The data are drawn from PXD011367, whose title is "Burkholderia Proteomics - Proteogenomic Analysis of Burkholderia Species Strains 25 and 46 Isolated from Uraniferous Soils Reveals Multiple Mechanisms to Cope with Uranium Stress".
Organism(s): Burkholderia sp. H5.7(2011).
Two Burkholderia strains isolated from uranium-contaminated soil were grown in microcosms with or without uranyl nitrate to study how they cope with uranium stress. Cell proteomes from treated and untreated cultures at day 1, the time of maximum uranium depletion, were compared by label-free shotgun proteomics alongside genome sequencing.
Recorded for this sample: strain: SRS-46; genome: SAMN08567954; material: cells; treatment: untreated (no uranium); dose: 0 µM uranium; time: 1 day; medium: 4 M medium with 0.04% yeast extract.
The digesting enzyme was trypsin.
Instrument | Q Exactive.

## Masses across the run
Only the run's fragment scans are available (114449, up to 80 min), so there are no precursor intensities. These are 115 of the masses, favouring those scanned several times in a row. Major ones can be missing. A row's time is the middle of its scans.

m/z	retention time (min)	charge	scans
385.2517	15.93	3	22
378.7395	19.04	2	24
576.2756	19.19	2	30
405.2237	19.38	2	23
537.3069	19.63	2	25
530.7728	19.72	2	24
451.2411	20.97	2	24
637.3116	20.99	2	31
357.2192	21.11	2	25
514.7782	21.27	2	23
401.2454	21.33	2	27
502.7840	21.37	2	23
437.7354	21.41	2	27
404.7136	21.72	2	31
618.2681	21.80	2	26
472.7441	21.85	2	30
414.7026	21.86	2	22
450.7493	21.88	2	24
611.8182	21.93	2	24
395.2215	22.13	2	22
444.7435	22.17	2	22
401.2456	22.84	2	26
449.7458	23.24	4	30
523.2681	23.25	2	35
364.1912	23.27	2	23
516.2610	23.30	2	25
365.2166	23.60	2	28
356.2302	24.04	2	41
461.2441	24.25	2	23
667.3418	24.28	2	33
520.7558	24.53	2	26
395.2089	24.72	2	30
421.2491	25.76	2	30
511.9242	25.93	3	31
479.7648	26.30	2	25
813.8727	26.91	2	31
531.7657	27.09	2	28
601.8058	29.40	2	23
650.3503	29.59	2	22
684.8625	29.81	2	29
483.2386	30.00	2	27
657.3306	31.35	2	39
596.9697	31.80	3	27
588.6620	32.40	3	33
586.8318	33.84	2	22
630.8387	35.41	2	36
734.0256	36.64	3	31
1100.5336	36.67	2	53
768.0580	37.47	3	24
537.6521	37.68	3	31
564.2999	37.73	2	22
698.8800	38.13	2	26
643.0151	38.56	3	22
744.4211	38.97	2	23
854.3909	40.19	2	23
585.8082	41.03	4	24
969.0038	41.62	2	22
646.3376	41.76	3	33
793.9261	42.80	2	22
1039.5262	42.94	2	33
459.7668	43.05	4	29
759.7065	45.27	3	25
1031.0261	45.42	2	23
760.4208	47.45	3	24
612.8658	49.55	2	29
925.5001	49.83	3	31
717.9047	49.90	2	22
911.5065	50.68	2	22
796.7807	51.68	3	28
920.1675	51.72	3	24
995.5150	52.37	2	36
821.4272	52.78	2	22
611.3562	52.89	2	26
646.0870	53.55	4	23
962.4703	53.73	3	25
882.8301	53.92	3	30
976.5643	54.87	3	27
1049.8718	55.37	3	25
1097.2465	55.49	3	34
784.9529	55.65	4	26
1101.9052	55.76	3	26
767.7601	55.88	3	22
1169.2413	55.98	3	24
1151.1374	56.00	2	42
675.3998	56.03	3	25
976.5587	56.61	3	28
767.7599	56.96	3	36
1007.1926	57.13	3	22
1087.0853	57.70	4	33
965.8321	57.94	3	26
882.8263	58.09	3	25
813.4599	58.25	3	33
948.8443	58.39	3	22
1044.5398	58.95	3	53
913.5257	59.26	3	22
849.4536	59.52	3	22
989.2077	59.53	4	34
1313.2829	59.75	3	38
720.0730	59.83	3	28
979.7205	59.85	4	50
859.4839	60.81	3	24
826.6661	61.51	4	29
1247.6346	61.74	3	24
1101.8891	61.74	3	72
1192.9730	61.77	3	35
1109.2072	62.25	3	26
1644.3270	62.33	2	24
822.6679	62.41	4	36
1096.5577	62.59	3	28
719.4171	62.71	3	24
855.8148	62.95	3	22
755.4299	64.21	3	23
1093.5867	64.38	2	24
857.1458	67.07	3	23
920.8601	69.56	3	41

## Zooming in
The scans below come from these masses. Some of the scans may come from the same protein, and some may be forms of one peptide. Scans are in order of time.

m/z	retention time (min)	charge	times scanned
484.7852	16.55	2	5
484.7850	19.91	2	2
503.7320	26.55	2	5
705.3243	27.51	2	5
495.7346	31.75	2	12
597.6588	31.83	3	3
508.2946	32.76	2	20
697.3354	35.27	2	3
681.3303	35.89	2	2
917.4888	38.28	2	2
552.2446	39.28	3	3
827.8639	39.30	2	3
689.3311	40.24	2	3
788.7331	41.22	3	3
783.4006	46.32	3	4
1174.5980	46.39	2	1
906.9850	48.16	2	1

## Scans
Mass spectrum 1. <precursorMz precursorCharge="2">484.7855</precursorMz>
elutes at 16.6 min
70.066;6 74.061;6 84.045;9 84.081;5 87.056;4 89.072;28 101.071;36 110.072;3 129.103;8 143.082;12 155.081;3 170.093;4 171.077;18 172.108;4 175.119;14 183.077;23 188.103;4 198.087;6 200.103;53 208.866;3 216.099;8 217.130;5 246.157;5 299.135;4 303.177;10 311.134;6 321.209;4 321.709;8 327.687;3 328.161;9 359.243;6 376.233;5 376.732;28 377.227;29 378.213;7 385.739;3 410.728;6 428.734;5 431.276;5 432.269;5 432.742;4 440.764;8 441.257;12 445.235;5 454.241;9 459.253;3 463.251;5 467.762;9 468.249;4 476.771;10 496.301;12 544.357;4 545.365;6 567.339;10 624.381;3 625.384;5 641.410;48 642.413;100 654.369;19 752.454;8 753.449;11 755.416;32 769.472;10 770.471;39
Leading candidate: AQQPLKGAR, 99%
From: Adenosylhomocysteinase (ahcY, A0A107FZC2, Burkholderia ubonensis)
Fragment matches:
70.07: immonium P
84.05: immonium Q-17
84.08: immonium K-17
101.07: immonium Q
172.11: a2
175.12: y1
183.08: b2-17
200.10: b2
246.16: y2
303.18: y3
311.13: b3-17
321.21: y6^2
328.16: b3
431.28: y4
544.36: y5
624.38: y6-17
641.41: y6
769.47: y7

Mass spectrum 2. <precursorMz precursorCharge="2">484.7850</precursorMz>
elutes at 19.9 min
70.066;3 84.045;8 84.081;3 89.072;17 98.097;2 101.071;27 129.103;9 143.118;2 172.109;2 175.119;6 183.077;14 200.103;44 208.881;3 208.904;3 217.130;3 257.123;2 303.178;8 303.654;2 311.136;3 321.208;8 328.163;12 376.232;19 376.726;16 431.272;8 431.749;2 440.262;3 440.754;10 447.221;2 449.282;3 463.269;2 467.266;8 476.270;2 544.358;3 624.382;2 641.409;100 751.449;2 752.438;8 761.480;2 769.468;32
Same precursor as scan 1, but 3 min later. Recurring here: scan 1's b3, y1, y3, y4, y5, y6, y6^2 and y7.
Leading candidate: AQQPLKGAR, 99%
From: Adenosylhomocysteinase (ahcY, A0A107FZC2, Burkholderia ubonensis)
Fragment matches:
70.07: immonium P
84.05: immonium Q-17
84.08: immonium K-17
101.07: immonium Q
172.11: a2
175.12: y1
183.08: b2-17
200.10: b2
257.12: internal-QQ
303.18: y3
311.14: b3-17
321.21: y6^2
328.16: b3
376.73: y7-17^2
431.27: y4
440.75: y8-17^2
476.27: prec-17^2
544.36: y5
624.38: y6-17
641.41: y6
752.44: y7-17
769.47: y7

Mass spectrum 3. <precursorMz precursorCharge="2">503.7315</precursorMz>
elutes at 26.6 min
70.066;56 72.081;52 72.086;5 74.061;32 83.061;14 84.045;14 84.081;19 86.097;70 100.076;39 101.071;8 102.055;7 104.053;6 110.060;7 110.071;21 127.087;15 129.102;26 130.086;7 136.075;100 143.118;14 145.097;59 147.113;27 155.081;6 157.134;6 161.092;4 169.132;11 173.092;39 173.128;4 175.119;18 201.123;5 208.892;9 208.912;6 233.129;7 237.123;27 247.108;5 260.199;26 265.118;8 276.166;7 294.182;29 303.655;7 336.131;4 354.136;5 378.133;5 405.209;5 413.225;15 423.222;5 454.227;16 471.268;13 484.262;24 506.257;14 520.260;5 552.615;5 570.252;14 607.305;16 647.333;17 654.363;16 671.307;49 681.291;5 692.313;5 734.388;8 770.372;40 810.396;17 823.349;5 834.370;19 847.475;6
Leading candidate: ATYTM(ox)EFK, 99%
From: Elongation factor G (fusA, A0A0J5VT33, Burkholderia cepacia)
Fragment matches:
74.06: immonium T
84.05: immonium E-18
84.08: immonium K-17
102.06: immonium E
104.05: immonium M
129.10: y1-18
130.09: y1-17
136.08: immonium Y
145.10: a2
147.11: y1
155.08: b2-18
173.09: b2
294.18: y2
378.13: internal-TM(ox)E
405.21: y3-18
423.22: y3
506.26: y4-64
607.31: y5-64
671.31: y5
770.37: y6-64
834.37: y6

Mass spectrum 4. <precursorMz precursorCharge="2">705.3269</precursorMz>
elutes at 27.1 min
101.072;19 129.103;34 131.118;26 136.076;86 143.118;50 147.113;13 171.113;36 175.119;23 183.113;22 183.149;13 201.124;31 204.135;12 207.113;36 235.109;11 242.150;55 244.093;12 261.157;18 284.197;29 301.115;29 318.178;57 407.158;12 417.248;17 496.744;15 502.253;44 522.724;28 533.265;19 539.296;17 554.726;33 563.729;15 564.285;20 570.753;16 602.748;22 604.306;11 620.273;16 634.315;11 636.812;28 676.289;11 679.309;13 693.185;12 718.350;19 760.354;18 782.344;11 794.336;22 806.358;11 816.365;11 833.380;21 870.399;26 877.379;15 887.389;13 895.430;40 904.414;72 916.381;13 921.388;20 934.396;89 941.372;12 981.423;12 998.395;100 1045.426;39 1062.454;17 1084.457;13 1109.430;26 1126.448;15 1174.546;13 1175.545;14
Leading candidate: GIIQGM(ox)DDM(ox)VGGGK, 99%
From: Elongation factor G (fusA, A0A0J5VT33, Burkholderia cepacia)
Fragment matches:
101.07: immonium Q
129.10: y1-18
143.12: a2
147.11: y1
171.11: b2
204.14: y2
261.16: y3
284.20: b3
318.18: y4
417.25: y5
554.73: y11-18^2
563.73: y11^2
564.29: y6
620.27: y12^2
679.31: y7
794.34: y8
877.38: y9-64
934.40: y10-64
941.37: y9
998.40: y10
1062.45: y11-64
1109.43: y11-17
1126.45: y11
1175.55: y12-64

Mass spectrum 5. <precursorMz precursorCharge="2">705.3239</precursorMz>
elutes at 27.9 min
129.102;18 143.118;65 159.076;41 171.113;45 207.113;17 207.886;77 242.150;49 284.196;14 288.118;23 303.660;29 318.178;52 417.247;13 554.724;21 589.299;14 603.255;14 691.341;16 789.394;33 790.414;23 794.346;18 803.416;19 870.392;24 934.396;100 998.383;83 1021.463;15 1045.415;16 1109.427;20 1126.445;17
The same precursor as scan 4. Shared peaks include scan 4's b2, b3, y4, y5, y8, y10 and y11.
Leading candidate: GIIQGM(ox)DDM(ox)VGGGK, 90%
From: Elongation factor G (fusA, A0A0J5VT33, Burkholderia cepacia)
Fragment matches:
129.10: y1-18
143.12: a2
171.11: b2
284.20: b3
318.18: y4
417.25: y5
554.72: y11-18^2
794.35: y8
934.40: y10-64
998.38: y10
1109.43: y11-17
1126.45: y11

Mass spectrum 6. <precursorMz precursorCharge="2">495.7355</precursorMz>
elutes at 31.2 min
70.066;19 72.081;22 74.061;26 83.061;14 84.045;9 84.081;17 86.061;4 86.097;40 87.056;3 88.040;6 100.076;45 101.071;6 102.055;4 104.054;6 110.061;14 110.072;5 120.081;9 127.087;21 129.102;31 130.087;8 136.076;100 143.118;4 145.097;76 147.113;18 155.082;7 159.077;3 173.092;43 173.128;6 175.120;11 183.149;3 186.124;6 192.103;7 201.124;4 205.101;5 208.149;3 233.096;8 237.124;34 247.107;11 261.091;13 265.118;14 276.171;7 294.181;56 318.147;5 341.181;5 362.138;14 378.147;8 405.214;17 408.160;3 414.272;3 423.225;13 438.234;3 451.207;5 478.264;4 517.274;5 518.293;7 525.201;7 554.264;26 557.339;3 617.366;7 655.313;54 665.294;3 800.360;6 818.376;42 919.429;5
Against scan 3, the neutral mass is about 15.99 Da lighter. Shared peaks include scan 3's b2, y1, y2 and y3. Moved by the same mass: scan 3's y5 to 655.31, y6 to 818.38.
Leading candidate: ATYTMEFK, 99%
From: Elongation factor G (fusA, A0A0J5VT33, Burkholderia cepacia)
Fragment matches:
74.06: immonium T
84.05: immonium E-18
84.08: immonium K-17
102.06: immonium E
104.05: immonium M
120.08: immonium F
129.10: y1-18
130.09: y1-17
136.08: immonium Y
145.10: a2
147.11: y1
155.08: b2-18
173.09: b2
205.10: internal-TM-28
233.10: internal-TM
237.12: internal-TY-28
247.11: internal-TY-18
261.09: internal-ME
265.12: internal-TY
276.17: y2-18
294.18: y2
318.15: b3-18
362.14: internal-TME
405.21: y3-18
408.16: internal-MEF
423.23: y3
451.21: y7-18^2
525.20: internal-YTME
554.26: y4
655.31: y5
800.36: y6-18
818.38: y6
919.43: y7

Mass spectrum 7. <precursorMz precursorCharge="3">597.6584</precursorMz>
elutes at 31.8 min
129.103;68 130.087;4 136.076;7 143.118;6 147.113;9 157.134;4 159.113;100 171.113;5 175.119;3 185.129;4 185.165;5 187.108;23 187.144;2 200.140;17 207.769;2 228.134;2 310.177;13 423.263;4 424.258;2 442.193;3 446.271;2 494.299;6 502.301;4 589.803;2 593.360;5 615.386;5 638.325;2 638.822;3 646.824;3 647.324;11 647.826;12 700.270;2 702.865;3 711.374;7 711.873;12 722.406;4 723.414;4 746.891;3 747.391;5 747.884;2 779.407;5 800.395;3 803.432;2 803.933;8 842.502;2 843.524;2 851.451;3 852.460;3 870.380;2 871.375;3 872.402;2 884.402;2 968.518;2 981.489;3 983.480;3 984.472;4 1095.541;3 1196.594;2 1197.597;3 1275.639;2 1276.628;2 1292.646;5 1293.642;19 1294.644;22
Leading candidate: SVIAKPTNEEEVALYK, 99%
From: Adenosylhomocysteinase (ahcY, A0A107FZC2, Burkholderia ubonensis)
Fragment matches:
129.10: y1-18
130.09: y1-17
136.08: immonium Y
147.11: y1
159.11: a2
187.11: b2
310.18: y2
423.26: y3
442.19: internal-PTNE
494.30: y4
593.36: y5
646.82: y11^2
722.41: y6
851.45: y7
852.46: y15^2
1292.65: y11

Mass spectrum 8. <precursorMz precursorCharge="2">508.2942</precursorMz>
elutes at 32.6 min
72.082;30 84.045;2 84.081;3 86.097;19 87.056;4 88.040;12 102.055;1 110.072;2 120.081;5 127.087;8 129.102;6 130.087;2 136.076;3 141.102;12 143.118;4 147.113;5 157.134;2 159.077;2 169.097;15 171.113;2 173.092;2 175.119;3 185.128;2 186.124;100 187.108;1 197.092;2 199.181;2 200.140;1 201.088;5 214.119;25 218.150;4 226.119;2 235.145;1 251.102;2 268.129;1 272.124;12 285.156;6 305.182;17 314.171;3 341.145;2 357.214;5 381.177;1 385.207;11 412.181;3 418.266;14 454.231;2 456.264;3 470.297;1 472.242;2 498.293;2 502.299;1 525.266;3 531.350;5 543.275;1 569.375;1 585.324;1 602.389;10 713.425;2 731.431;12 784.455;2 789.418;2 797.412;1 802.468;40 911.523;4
Leading candidate: NVAEAIISAK, 99%
From: Elongation factor G (fusA, A0A0J5VT33, Burkholderia cepacia)
Fragment matches:
72.08: immonium V
84.05: immonium E-18
84.08: immonium K-17
86.10: immonium L/I
87.06: a1
102.06: immonium E
129.10: y1-18
130.09: y1-17
143.12: internal-VA-28
147.11: y1
157.13: internal-AI-28
159.08: internal-SA
171.11: internal-VA
173.09: internal-AE-28
185.13: internal-AI
186.12: a2
197.09: b2-17
200.14: y2-18
201.09: internal-AE
214.12: b2
218.15: y2
268.13: b3-17
272.12: internal-AEA
285.16: b3
305.18: y3
314.17: internal-EAI
357.21: y7-18^2
385.21: internal-AEAI
418.27: y4
531.35: y5
602.39: y6
713.43: y7-18
731.43: y7
784.46: y8-18
802.47: y8

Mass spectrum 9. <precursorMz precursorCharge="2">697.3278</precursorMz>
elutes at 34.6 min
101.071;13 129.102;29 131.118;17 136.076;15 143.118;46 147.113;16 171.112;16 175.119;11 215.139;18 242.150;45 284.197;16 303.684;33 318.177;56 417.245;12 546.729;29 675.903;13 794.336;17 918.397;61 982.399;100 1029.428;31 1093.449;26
Relative to scan 5, the neutral mass is about 15.99 Da lighter. Shared peaks include that scan's b2, b3, y4, y5 and y8. Moved by the same mass: scan 5's y10 to 982.40.
Leading candidate: GIIQGMDDM(ox)VGGGK, 95% or GIIQGM(ox)DDMVGGGK, 5%
Localization is not certain.
From: Elongation factor G (fusA, A0A0J5VT33, Burkholderia cepacia)
Fragment matches (first sequence):
101.07: immonium Q
129.10: y1-18
143.12: a2
147.11: y1
171.11: b2
242.15: internal-IQ
284.20: b3
318.18: y4
417.25: y5
546.73: y11-18^2
794.34: y8
918.40: y10-64
982.40: y10

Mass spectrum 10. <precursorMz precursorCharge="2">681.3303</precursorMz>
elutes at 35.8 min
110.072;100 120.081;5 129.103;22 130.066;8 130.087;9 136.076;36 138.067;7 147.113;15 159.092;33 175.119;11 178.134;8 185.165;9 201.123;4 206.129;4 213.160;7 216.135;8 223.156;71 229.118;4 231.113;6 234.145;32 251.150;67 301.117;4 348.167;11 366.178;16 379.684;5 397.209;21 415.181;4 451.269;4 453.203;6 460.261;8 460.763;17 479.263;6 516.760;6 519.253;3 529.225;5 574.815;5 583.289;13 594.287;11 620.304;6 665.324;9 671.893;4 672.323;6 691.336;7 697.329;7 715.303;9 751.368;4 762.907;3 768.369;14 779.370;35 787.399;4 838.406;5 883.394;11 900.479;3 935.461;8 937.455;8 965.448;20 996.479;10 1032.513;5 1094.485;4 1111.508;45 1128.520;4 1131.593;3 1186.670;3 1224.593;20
Leading candidate: HLDIDANWYSK, 99%
From: Adenosylhomocysteinase (ahcY, A0A107FZC2, Burkholderia ubonensis)
Fragment matches:
110.07: immonium H
129.10: y1-18
130.09: y1-17
136.08: immonium Y
147.11: y1
159.09: immonium W
201.12: internal-LD-28
216.14: y2-18
223.16: a2
229.12: internal-LD
234.15: y2
251.15: b2
301.12: internal-DAN
348.17: b3-18
366.18: b3
397.21: y3
415.18: internal-DIDA
451.27: a4
479.26: b4
583.29: y4
594.29: b5
665.32: b6
672.32: prec-18^2
697.33: y5
768.37: y6
779.37: b7
883.39: y7
937.46: a8
965.45: b8
996.48: y8
1094.49: y9-17
1111.51: y9
1128.52: b9
1224.59: y10

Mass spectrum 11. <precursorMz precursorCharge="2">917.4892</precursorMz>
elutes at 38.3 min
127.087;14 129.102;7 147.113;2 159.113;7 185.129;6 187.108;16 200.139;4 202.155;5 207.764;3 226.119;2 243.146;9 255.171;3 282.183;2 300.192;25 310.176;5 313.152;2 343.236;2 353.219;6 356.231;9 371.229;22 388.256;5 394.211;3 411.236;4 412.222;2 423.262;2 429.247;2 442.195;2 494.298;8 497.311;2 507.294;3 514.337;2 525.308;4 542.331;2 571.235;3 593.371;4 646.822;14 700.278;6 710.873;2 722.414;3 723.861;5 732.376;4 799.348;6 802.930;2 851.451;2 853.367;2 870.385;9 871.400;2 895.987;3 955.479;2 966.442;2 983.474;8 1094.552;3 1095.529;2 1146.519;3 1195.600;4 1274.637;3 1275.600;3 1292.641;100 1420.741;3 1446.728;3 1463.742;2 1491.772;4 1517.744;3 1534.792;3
Relative to scan 7, the neutral mass is about 43.01 Da heavier. Shared peaks include that scan's y2, y3, y4, y5, y6, y7, y11 and y11^2.
Leading candidate: SVIAK(carb)PTNEEEVALYK, 90%
From: Adenosylhomocysteinase (ahcY, A0A107FZC2, Burkholderia ubonensis)
Fragment matches:
129.10: y1-18
147.11: y1
159.11: a2
185.13: internal-IA
187.11: b2
243.15: internal-AK(carb)
282.18: b3-18
300.19: b3
310.18: y2
313.15: internal-PTN
343.24: a4
353.22: b4-18
356.23: internal-IAK(carb)
371.23: b4
423.26: y3
442.20: internal-PTNE
494.30: y4
514.34: a5
525.31: b5-17
542.33: b5
571.24: internal-PTNEE
593.37: y5
646.82: y11^2
700.28: internal-PTNEEE
722.41: y6
723.86: y12-17^2
732.38: y12^2
851.45: y7
1095.53: b10-17
1195.60: y10
1274.64: y11-18
1275.60: y11-17
1292.64: y11
1446.73: y12-17
1463.74: y12
1517.74: y13-17
1534.79: y13

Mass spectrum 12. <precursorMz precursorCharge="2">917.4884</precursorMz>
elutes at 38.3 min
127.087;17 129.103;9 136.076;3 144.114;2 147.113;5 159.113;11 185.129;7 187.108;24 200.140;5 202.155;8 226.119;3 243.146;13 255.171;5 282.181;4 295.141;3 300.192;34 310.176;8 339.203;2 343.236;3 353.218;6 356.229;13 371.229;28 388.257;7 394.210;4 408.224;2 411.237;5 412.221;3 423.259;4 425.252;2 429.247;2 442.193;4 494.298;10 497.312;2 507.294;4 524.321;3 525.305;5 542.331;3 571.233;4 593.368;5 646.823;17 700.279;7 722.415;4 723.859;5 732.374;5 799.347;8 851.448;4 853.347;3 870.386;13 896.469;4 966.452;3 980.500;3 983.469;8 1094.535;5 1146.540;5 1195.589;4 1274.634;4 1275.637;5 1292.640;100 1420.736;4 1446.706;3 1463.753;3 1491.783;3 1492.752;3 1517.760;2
The same precursor as scan 11 and at about the same time. Shared peaks include that scan's y5, y6, y7, y10, y11, y11^2, y12 and y12^2.
Leading candidate: SVIAK(carb)PTNEEEVALYK, 90%
From: Adenosylhomocysteinase (ahcY, A0A107FZC2, Burkholderia ubonensis)
Fragment matches:
129.10: y1-18
136.08: immonium Y
147.11: y1
159.11: a2
185.13: internal-IA
187.11: b2
243.15: internal-AK(carb)
282.18: b3-18
300.19: b3
310.18: y2
343.24: a4
353.22: b4-18
356.23: internal-IAK(carb)
371.23: b4
423.26: y3
442.19: internal-PTNE
494.30: y4
524.32: b5-18
525.31: b5-17
542.33: b5
571.23: internal-PTNEE
593.37: y5
646.82: y11^2
700.28: internal-PTNEEE
722.42: y6
723.86: y12-17^2
732.37: y12^2
851.45: y7
980.50: y8
1094.54: y9
1195.59: y10
1274.63: y11-18
1275.64: y11-18 iso1
1292.64: y11
1446.71: y12-17
1463.75: y12
1517.76: y13-17

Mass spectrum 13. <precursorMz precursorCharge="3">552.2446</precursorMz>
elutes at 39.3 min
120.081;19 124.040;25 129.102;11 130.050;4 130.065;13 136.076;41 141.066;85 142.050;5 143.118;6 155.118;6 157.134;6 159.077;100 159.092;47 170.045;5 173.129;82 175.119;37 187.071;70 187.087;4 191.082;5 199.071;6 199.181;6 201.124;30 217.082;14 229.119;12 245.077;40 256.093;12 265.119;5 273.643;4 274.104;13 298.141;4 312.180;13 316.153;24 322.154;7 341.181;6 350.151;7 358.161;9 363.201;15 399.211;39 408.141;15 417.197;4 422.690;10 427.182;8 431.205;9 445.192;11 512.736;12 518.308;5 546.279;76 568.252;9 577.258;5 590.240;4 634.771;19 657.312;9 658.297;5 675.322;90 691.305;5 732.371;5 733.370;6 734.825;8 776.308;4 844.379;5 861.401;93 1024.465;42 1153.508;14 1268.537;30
Leading candidate: GESLDEYWEFSHR, 99%
From: Adenosylhomocysteinase (ahcY, A0A107FZC2, Burkholderia ubonensis)
Fragment matches:
120.08: immonium F
136.08: immonium Y
159.08: a2
159.09: immonium W
173.13: internal-SL-28
175.12: y1
187.07: b2
199.07: internal-ES-18
201.12: internal-SL
217.08: internal-ES
229.12: internal-LD
245.08: internal-DE
256.09: b3-18
273.64: y4^2
274.10: b3
298.14: internal-SLD-18
312.18: y2
316.15: internal-SLD
322.15: internal-YW-28
350.15: internal-YW
358.16: internal-LDE
399.21: y3
408.14: internal-DEY
422.69: y6-17^2
431.21: y6^2
445.19: internal-ESLD
512.74: y7^2
546.28: y4
568.25: y8-18^2
577.26: y8^2
634.77: y9^2
657.31: y5-18
658.30: y5-17
675.32: y5
734.83: y11^2
776.31: b7-18
844.38: y6-17
861.40: y6
1024.47: y7
1153.51: y8
1268.54: y9

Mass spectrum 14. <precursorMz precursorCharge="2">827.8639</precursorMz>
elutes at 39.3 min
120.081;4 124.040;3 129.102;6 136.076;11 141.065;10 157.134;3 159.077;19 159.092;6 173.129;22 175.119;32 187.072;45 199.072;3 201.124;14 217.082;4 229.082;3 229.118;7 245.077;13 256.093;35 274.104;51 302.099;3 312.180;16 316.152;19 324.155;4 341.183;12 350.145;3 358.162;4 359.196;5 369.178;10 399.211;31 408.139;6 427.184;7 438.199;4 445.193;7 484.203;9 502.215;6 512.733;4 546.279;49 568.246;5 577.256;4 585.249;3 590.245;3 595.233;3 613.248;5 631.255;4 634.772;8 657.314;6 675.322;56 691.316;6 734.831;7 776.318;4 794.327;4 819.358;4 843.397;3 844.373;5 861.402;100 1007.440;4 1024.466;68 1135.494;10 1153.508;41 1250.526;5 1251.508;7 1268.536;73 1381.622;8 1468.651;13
Same neutral mass as scan 13, at another charge and at about the same time. Shared peaks include scan 13's y6, y7, y7^2, y8, y8^2, y9, y9^2 and y11^2.
Leading candidate: GESLDEYWEFSHR, 99%
From: Adenosylhomocysteinase (ahcY, A0A107FZC2, Burkholderia ubonensis)
Fragment matches:
120.08: immonium F
136.08: immonium Y
159.08: a2
159.09: immonium W
173.13: internal-SL-28
175.12: y1
187.07: b2
199.07: internal-ES-18
201.12: internal-SL
217.08: internal-ES
229.12: internal-LD
245.08: internal-DE
256.09: b3-18
274.10: b3
312.18: y2
316.15: internal-SLD
358.16: internal-LDE
369.18: b4-18
399.21: y3
408.14: internal-DEY
445.19: internal-ESLD
484.20: b5-18
502.22: b5
512.73: y7^2
546.28: y4
577.26: y8^2
613.25: b6-18
631.26: b6
634.77: y9^2
657.31: y5-18
675.32: y5
691.32: y10^2
734.83: y11^2
776.32: b7-18
794.33: b7
843.40: y6-18
844.37: y6-17
861.40: y6
1007.44: y7-17
1024.47: y7
1135.49: y8-18
1153.51: y8
1250.53: y9-18
1251.51: y9-17
1268.54: y9
1381.62: y10
1468.65: y11

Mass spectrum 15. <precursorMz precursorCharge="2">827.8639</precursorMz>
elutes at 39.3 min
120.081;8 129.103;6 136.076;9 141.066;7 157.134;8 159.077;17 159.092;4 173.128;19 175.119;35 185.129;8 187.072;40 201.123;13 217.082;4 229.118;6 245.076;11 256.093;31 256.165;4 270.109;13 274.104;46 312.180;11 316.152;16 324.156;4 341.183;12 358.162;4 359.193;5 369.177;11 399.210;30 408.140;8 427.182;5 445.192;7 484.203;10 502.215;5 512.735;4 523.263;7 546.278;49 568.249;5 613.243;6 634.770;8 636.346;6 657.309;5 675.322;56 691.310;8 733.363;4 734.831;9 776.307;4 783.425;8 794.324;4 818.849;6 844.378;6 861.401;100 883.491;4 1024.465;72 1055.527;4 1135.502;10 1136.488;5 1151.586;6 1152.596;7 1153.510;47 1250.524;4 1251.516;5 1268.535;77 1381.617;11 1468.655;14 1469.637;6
The same precursor as scan 14 and at about the same time. The peaks in common include scan 14's y7^2, y8, y9, y9^2, y10, y10^2, y11 and y11^2.
Leading candidate: GESLDEYWEFSHR, 99%
From: Adenosylhomocysteinase (ahcY, A0A107FZC2, Burkholderia ubonensis)
Fragment matches:
120.08: immonium F
136.08: immonium Y
159.08: a2
159.09: immonium W
173.13: internal-SL-28
175.12: y1
187.07: b2
201.12: internal-SL
217.08: internal-ES
229.12: internal-LD
245.08: internal-DE
256.09: b3-18
274.10: b3
312.18: y2
316.15: internal-SLD
358.16: internal-LDE
369.18: b4-18
399.21: y3
408.14: internal-DEY
445.19: internal-ESLD
484.20: b5-18
502.22: b5
512.74: y7^2
546.28: y4
568.25: y8-18^2
613.24: b6-18
634.77: y9^2
657.31: y5-18
675.32: y5
691.31: y10^2
734.83: y11^2
776.31: b7-18
794.32: b7
818.85: prec-18^2
844.38: y6-17
861.40: y6
1024.47: y7
1135.50: y8-18
1136.49: y8-17
1153.51: y8
1250.52: y9-18
1251.52: y9-17
1268.54: y9
1381.62: y10
1468.66: y11

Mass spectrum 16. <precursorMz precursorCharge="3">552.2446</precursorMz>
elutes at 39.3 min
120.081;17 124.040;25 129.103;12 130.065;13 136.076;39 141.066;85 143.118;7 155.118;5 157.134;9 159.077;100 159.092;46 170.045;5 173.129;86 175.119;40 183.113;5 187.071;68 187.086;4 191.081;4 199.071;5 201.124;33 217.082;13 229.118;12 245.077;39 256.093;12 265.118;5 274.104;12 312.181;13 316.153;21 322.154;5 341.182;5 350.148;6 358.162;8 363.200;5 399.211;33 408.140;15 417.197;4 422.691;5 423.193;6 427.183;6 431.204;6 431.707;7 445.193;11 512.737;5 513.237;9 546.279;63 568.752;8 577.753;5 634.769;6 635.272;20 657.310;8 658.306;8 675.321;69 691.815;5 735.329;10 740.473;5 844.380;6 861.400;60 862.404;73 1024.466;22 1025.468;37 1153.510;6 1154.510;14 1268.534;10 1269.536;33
The same precursor as scan 13 and at about the same time. Recurring here: scan 13's y5, y6, y6^2, y7, y7^2, y8, y9 and y9^2.
Leading candidate: GESLDEYWEFSHR, 99%
From: Adenosylhomocysteinase (ahcY, A0A107FZC2, Burkholderia ubonensis)
Fragment matches:
120.08: immonium F
136.08: immonium Y
159.08: a2
159.09: immonium W
173.13: internal-SL-28
175.12: y1
183.11: internal-SL-18
187.07: b2
199.07: internal-ES-18
201.12: internal-SL
217.08: internal-ES
229.12: internal-LD
245.08: internal-DE
256.09: b3-18
274.10: b3
312.18: y2
316.15: internal-SLD
322.15: internal-YW-28
350.15: internal-YW
358.16: internal-LDE
399.21: y3
408.14: internal-DEY
422.69: y6-17^2
431.20: y6^2
431.71: y6^2 iso1
445.19: internal-ESLD
512.74: y7^2
546.28: y4
634.77: y9^2
657.31: y5-18
675.32: y5
844.38: y6-17
861.40: y6
1024.47: y7
1153.51: y8
1268.53: y9

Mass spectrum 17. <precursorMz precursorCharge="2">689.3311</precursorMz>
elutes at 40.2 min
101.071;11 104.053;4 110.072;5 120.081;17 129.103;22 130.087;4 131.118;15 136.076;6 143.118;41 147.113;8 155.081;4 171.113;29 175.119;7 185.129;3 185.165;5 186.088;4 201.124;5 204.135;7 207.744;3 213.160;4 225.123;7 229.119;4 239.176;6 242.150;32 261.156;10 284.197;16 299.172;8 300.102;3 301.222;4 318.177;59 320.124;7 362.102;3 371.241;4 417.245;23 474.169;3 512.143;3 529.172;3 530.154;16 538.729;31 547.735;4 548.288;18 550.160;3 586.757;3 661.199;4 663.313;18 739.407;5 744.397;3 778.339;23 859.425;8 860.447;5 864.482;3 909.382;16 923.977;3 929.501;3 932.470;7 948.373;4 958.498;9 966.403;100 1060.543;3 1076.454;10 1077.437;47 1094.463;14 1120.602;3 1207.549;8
Compared with scan 9, this peptide measures about 15.99 Da lighter. The peaks in common include scan 9's b2, b3, y1, y4 and y5. Moved by the same mass: that scan's y8 to 778.34, y10 to 966.40.
Leading candidate: GIIQGMDDMVGGGK, 99%
From: Elongation factor G (fusA, A0A0J5VT33, Burkholderia cepacia)
Fragment matches:
101.07: immonium Q
104.05: immonium M
129.10: y1-18
130.09: y1-17
143.12: a2
147.11: y1
171.11: b2
186.09: internal-QG
204.14: y2
242.15: internal-IQ
261.16: y3
284.20: b3
299.17: internal-IQG
318.18: y4
362.10: internal-MDD
417.25: y5
538.73: y11-18^2
547.74: y11^2
548.29: y6
663.31: y7
778.34: y8
909.38: y9
966.40: y10
1076.45: y11-18
1077.44: y11-17
1094.46: y11
1207.55: y12

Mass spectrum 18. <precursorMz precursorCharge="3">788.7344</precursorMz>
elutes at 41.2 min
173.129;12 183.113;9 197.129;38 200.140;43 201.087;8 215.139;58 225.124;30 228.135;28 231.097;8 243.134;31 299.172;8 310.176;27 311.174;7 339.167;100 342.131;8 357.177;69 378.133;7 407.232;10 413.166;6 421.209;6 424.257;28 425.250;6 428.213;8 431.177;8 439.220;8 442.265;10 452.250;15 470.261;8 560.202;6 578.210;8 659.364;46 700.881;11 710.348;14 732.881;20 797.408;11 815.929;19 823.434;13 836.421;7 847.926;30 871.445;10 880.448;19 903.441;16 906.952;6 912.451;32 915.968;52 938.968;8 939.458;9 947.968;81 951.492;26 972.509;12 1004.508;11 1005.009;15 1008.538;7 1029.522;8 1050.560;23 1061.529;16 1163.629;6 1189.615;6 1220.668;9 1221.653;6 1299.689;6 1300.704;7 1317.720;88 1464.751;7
Leading candidate: ELNIAETEM(ox)PGLVQIRDEYK, 99%
From: Adenosylhomocysteinase (ahcY, A0A107FZC2, Burkholderia ubonensis)
Fragment matches:
200.14: internal-LN-28
201.09: internal-AE
215.14: a2
225.12: b2-18
228.14: internal-LN
231.10: internal-ET
243.13: b2
299.17: internal-NIA
310.18: y2
339.17: b3-18
357.18: b3
378.13: internal-TEM(ox)
421.21: y3-18
428.21: internal-NIAE
431.18: internal-AETE
439.22: y3
442.27: a4
452.25: b4-18
470.26: b4
659.36: y11^2
700.88: y12-64^2
710.35: y5
732.88: y12^2
797.41: y13^2
815.93: y14-64^2
823.43: y6
847.93: y14^2
880.45: y15-64^2
903.44: y15-18^2
912.45: y15^2
915.97: y16-64^2
938.97: y16-18^2
939.46: y16-17^2
947.97: y16^2
951.49: y7
972.51: y17-64^2
1004.51: y17^2
1005.01: y17^2 iso1
1050.56: y8
1061.53: y18^2
1220.67: y10
1300.70: y11-17
1317.72: y11
1464.75: y12

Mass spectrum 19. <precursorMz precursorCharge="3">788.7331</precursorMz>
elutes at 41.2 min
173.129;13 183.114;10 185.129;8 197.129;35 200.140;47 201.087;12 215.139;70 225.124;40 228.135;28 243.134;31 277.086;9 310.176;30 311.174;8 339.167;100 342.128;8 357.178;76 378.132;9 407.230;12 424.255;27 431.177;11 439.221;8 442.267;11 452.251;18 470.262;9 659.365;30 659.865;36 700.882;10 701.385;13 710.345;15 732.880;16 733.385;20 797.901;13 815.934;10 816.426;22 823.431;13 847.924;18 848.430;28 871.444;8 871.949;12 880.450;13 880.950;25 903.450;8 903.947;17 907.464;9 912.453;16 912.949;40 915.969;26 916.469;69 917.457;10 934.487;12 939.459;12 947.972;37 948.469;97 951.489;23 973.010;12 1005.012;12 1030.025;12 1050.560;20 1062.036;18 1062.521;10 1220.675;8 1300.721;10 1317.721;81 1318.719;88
The same precursor as scan 18 and at about the same time. Recurring here: that scan's y8, y10, y11, y11^2, y12^2, y14^2, y15^2 and y16^2.
Leading candidate: ELNIAETEM(ox)PGLVQIRDEYK, 99%
From: Adenosylhomocysteinase (ahcY, A0A107FZC2, Burkholderia ubonensis)
Fragment matches:
185.13: internal-IA
200.14: internal-LN-28
201.09: internal-AE
215.14: a2
225.12: b2-18
228.14: internal-LN
243.13: b2
277.09: internal-EM(ox)
310.18: y2
339.17: b3-18
357.18: b3
378.13: internal-TEM(ox)
431.18: internal-AETE
439.22: y3
442.27: a4
452.25: b4-18
470.26: b4
659.37: y11^2
659.87: y11^2 iso1
700.88: y12-64^2
701.39: y12-64^2 iso1
710.35: y5
732.88: y12^2
733.39: y12^2 iso1
823.43: y6
847.92: y14^2
848.43: y14^2 iso1
880.45: y15-64^2
880.95: y15-64^2 iso1
903.45: y15-18^2
903.95: y15-17^2
912.45: y15^2
915.97: y16-64^2
939.46: y16-17^2
947.97: y16^2
951.49: y7
1050.56: y8
1220.68: y10
1317.72: y11
1318.72: y11 iso1

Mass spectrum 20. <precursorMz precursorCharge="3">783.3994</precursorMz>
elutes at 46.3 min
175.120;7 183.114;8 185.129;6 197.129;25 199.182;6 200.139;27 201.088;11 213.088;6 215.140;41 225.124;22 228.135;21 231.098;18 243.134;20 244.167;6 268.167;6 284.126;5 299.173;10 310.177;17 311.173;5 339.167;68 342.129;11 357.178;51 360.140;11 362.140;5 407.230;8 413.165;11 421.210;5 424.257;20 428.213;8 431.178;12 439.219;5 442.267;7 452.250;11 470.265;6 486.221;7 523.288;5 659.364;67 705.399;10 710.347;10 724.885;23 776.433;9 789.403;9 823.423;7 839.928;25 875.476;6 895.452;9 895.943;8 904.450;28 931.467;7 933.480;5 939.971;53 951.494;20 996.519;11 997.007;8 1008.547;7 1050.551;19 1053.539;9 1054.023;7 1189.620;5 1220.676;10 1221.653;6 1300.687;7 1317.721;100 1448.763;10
Relative to scan 19, this peptide measures about 16.00 Da lighter. Shared peaks include that scan's y2, y3, y5, y7, y8, y10, y11 and y11^2. Moved by the same mass, divided by the ion's charge: scan 19's y12^2 to 724.89, y14^2 to 839.93, y15^2 to 904.45, y16^2 to 939.97.
Leading candidate: ELNIAETEMPGLVQIRDEYK, 99%
From: Adenosylhomocysteinase (ahcY, A0A107FZC2, Burkholderia ubonensis)
Fragment matches:
185.13: internal-IA
200.14: internal-LN-28
201.09: internal-AE
213.09: internal-ET-18
215.14: a2
225.12: b2-18
228.14: internal-LN
231.10: internal-ET
243.13: b2
268.17: internal-PGL
299.17: internal-NIA
310.18: y2
339.17: b3-18
342.13: internal-ETE-18
357.18: b3
360.14: internal-ETE
362.14: internal-TEM
421.21: y3-18
428.21: internal-NIAE
431.18: internal-AETE
439.22: y3
442.27: a4
452.25: b4-18
470.27: b4
523.29: b5-18
659.36: y11^2
710.35: y5
724.89: y12^2
789.40: y13^2
839.93: y14^2
895.45: y15-18^2
895.94: y15-17^2
904.45: y15^2
931.47: y16-17^2
933.48: y7-18
939.97: y16^2
951.49: y7
996.52: y17^2
1050.55: y8
1053.54: y18^2
1220.68: y10
1300.69: y11-17
1317.72: y11
1448.76: y12

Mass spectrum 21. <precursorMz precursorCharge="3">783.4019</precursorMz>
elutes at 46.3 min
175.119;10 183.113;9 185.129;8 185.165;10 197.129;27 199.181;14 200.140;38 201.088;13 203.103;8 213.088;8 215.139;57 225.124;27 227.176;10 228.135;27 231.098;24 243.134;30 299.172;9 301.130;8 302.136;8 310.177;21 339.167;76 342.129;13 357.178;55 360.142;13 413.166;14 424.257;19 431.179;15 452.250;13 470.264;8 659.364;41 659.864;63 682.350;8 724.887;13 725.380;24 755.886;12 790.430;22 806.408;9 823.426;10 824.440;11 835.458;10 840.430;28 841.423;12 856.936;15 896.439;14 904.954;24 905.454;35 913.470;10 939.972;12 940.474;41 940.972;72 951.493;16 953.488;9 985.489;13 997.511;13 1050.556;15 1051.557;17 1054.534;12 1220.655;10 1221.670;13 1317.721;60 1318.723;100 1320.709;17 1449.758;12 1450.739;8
The same precursor as scan 20 and at about the same time. Recurring here: scan 20's y2, y7, y8, y10, y11, y11^2, y12^2 and y16^2.
Leading candidate: ELNIAETEMPGLVQIRDEYK, 99%
From: Adenosylhomocysteinase (ahcY, A0A107FZC2, Burkholderia ubonensis)
Fragment matches:
215.14: a2
225.12: b2-18
243.13: b2
299.17: internal-NIA
302.14: internal-AET
310.18: y2
339.17: b3-18
342.13: internal-ETE-18
357.18: b3
360.14: internal-ETE
431.18: internal-AETE
452.25: b4-18
470.26: b4
659.36: y11^2
659.86: y11^2 iso1
724.89: y12^2
806.41: y6-17
823.43: y6
939.97: y16^2
951.49: y7
1050.56: y8
1051.56: y8 iso1
1220.66: y10
1317.72: y11

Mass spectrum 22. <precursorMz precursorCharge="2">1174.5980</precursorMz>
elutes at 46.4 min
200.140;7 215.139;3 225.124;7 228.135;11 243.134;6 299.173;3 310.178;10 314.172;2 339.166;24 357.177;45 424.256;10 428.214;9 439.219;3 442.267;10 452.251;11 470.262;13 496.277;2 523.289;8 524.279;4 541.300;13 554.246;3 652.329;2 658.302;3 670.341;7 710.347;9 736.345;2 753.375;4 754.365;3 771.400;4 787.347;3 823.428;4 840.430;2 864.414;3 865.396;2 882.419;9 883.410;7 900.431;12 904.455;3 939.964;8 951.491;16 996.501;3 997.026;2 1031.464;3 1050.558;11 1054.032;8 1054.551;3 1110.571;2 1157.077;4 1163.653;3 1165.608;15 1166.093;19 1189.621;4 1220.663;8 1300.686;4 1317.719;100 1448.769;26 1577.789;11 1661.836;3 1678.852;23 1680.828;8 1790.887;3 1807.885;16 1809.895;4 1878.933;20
The same neutral mass as scan 21, at another charge and at about the same time. Shared peaks include that scan's b4, y2, y6, y7, y8, y10, y11 and y16^2.
Leading candidate: ELNIAETEMPGLVQIRDEYK, 99%
From: Adenosylhomocysteinase (ahcY, A0A107FZC2, Burkholderia ubonensis)
Fragment matches:
200.14: internal-LN-28
215.14: a2
225.12: b2-18
228.14: internal-LN
243.13: b2
299.17: internal-NIA
310.18: y2
314.17: internal-IAE
339.17: b3-18
357.18: b3
428.21: internal-NIAE
439.22: y3
442.27: a4
452.25: b4-18
470.26: b4
523.29: b5-18
524.28: b5-17
541.30: b5
554.25: y4
652.33: b6-18
670.34: b6
710.35: y5
753.38: b7-18
754.37: b7-17
823.43: y6
882.42: b8-18
883.41: b8-17
900.43: b8
904.46: y15^2
939.96: y16^2
951.49: y7
996.50: y17^2
1031.46: b9
1050.56: y8
1163.65: y9
1166.09: prec-17^2
1220.66: y10
1300.69: y11-17
1317.72: y11
1448.77: y12
1577.79: y13
1661.84: y14-17
1678.85: y14
1790.89: y15-17
1807.89: y15
1878.93: y16

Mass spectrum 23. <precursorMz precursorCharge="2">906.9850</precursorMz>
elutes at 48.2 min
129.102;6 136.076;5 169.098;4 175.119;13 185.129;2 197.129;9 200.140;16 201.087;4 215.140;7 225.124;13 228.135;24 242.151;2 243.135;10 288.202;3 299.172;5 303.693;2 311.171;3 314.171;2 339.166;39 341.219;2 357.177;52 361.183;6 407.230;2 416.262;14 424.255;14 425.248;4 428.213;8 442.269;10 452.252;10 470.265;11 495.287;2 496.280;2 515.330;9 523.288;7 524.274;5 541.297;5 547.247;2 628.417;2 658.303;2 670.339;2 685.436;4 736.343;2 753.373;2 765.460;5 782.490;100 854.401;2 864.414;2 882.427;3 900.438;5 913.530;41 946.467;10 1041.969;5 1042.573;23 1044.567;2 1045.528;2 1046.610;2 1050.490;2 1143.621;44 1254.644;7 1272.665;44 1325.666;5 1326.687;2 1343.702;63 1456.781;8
Compared with scan 20, this peptide measures about 535.22 Da lighter. Recurring here: that scan's b2, b3 and b4. Shifted by that mass: that scan's y7 to 416.26 (y3 here), y8 to 515.33 (y4 here), y11 to 782.49 (y7 here), y12 to 913.53 (y8 here).
Leading candidate: ELNIAETEMPGLVQIR, 99%
From: Adenosylhomocysteinase (ahcY, A0A107FZC2, Burkholderia ubonensis)
Fragment matches:
175.12: y1
185.13: internal-IA
200.14: internal-LN-28
201.09: internal-AE
215.14: a2
225.12: b2-18
228.14: internal-LN
242.15: internal-QI
243.14: b2
288.20: y2
299.17: internal-NIA
314.17: internal-IAE
339.17: b3-18
341.22: internal-LNI
357.18: b3
416.26: y3
428.21: internal-NIAE
442.27: a4
452.25: b4-18
470.27: b4
515.33: y4
523.29: b5-18
524.27: b5-17
541.30: b5
628.42: y5
670.34: b6
685.44: y6
753.37: b7-18
765.46: y7-17
782.49: y7
882.43: b8-18
900.44: b8
913.53: y8
1042.57: y9
1143.62: y10
1254.64: y11-18
1272.67: y11
1326.69: y12-17
1343.70: y12
1456.78: y13

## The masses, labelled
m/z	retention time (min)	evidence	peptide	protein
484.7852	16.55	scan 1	AQQPLKGAR	ahcY
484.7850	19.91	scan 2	AQQPLKGAR	ahcY
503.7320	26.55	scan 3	ATYTM(ox)EFK	fusA
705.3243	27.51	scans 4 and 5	GIIQGM(ox)DDM(ox)VGGGK	fusA
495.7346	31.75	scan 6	ATYTMEFK	fusA
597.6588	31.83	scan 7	SVIAKPTNEEEVALYK	ahcY
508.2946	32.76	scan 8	NVAEAIISAK	fusA
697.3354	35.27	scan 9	GIIQGMDDM(ox)VGGGK (site uncertain)	fusA
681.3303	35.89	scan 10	HLDIDANWYSK	ahcY
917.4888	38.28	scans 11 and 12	SVIAK(carb)PTNEEEVALYK	ahcY
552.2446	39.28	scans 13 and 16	GESLDEYWEFSHR	ahcY
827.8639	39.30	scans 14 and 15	GESLDEYWEFSHR	ahcY
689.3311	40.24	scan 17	GIIQGMDDMVGGGK	fusA
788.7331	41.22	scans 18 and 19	ELNIAETEM(ox)PGLVQIRDEYK	ahcY
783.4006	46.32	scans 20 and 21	ELNIAETEMPGLVQIRDEYK	ahcY
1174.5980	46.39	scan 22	ELNIAETEMPGLVQIRDEYK	ahcY
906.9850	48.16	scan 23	ELNIAETEMPGLVQIR	ahcY

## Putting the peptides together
- Scans 1, 2, 7, 10, 11, 12, 13, 14, 15, 16, 18, 19, 20, 21, 22 and 23: 6 peptides of Adenosylhomocysteinase (ahcY, A0A107FZC2, Burkholderia ubonensis). These scans cover residues 27-55, 110-122, 157-172 and 177-187 of its 472 residues.
- Scans 3, 4, 5, 6, 8, 9 and 17: 3 peptides of Elongation factor G (fusA, A0A0J5VT33, Burkholderia cepacia). These scans cover residues 635-648, 674-681 and 689-698 of its 700 residues.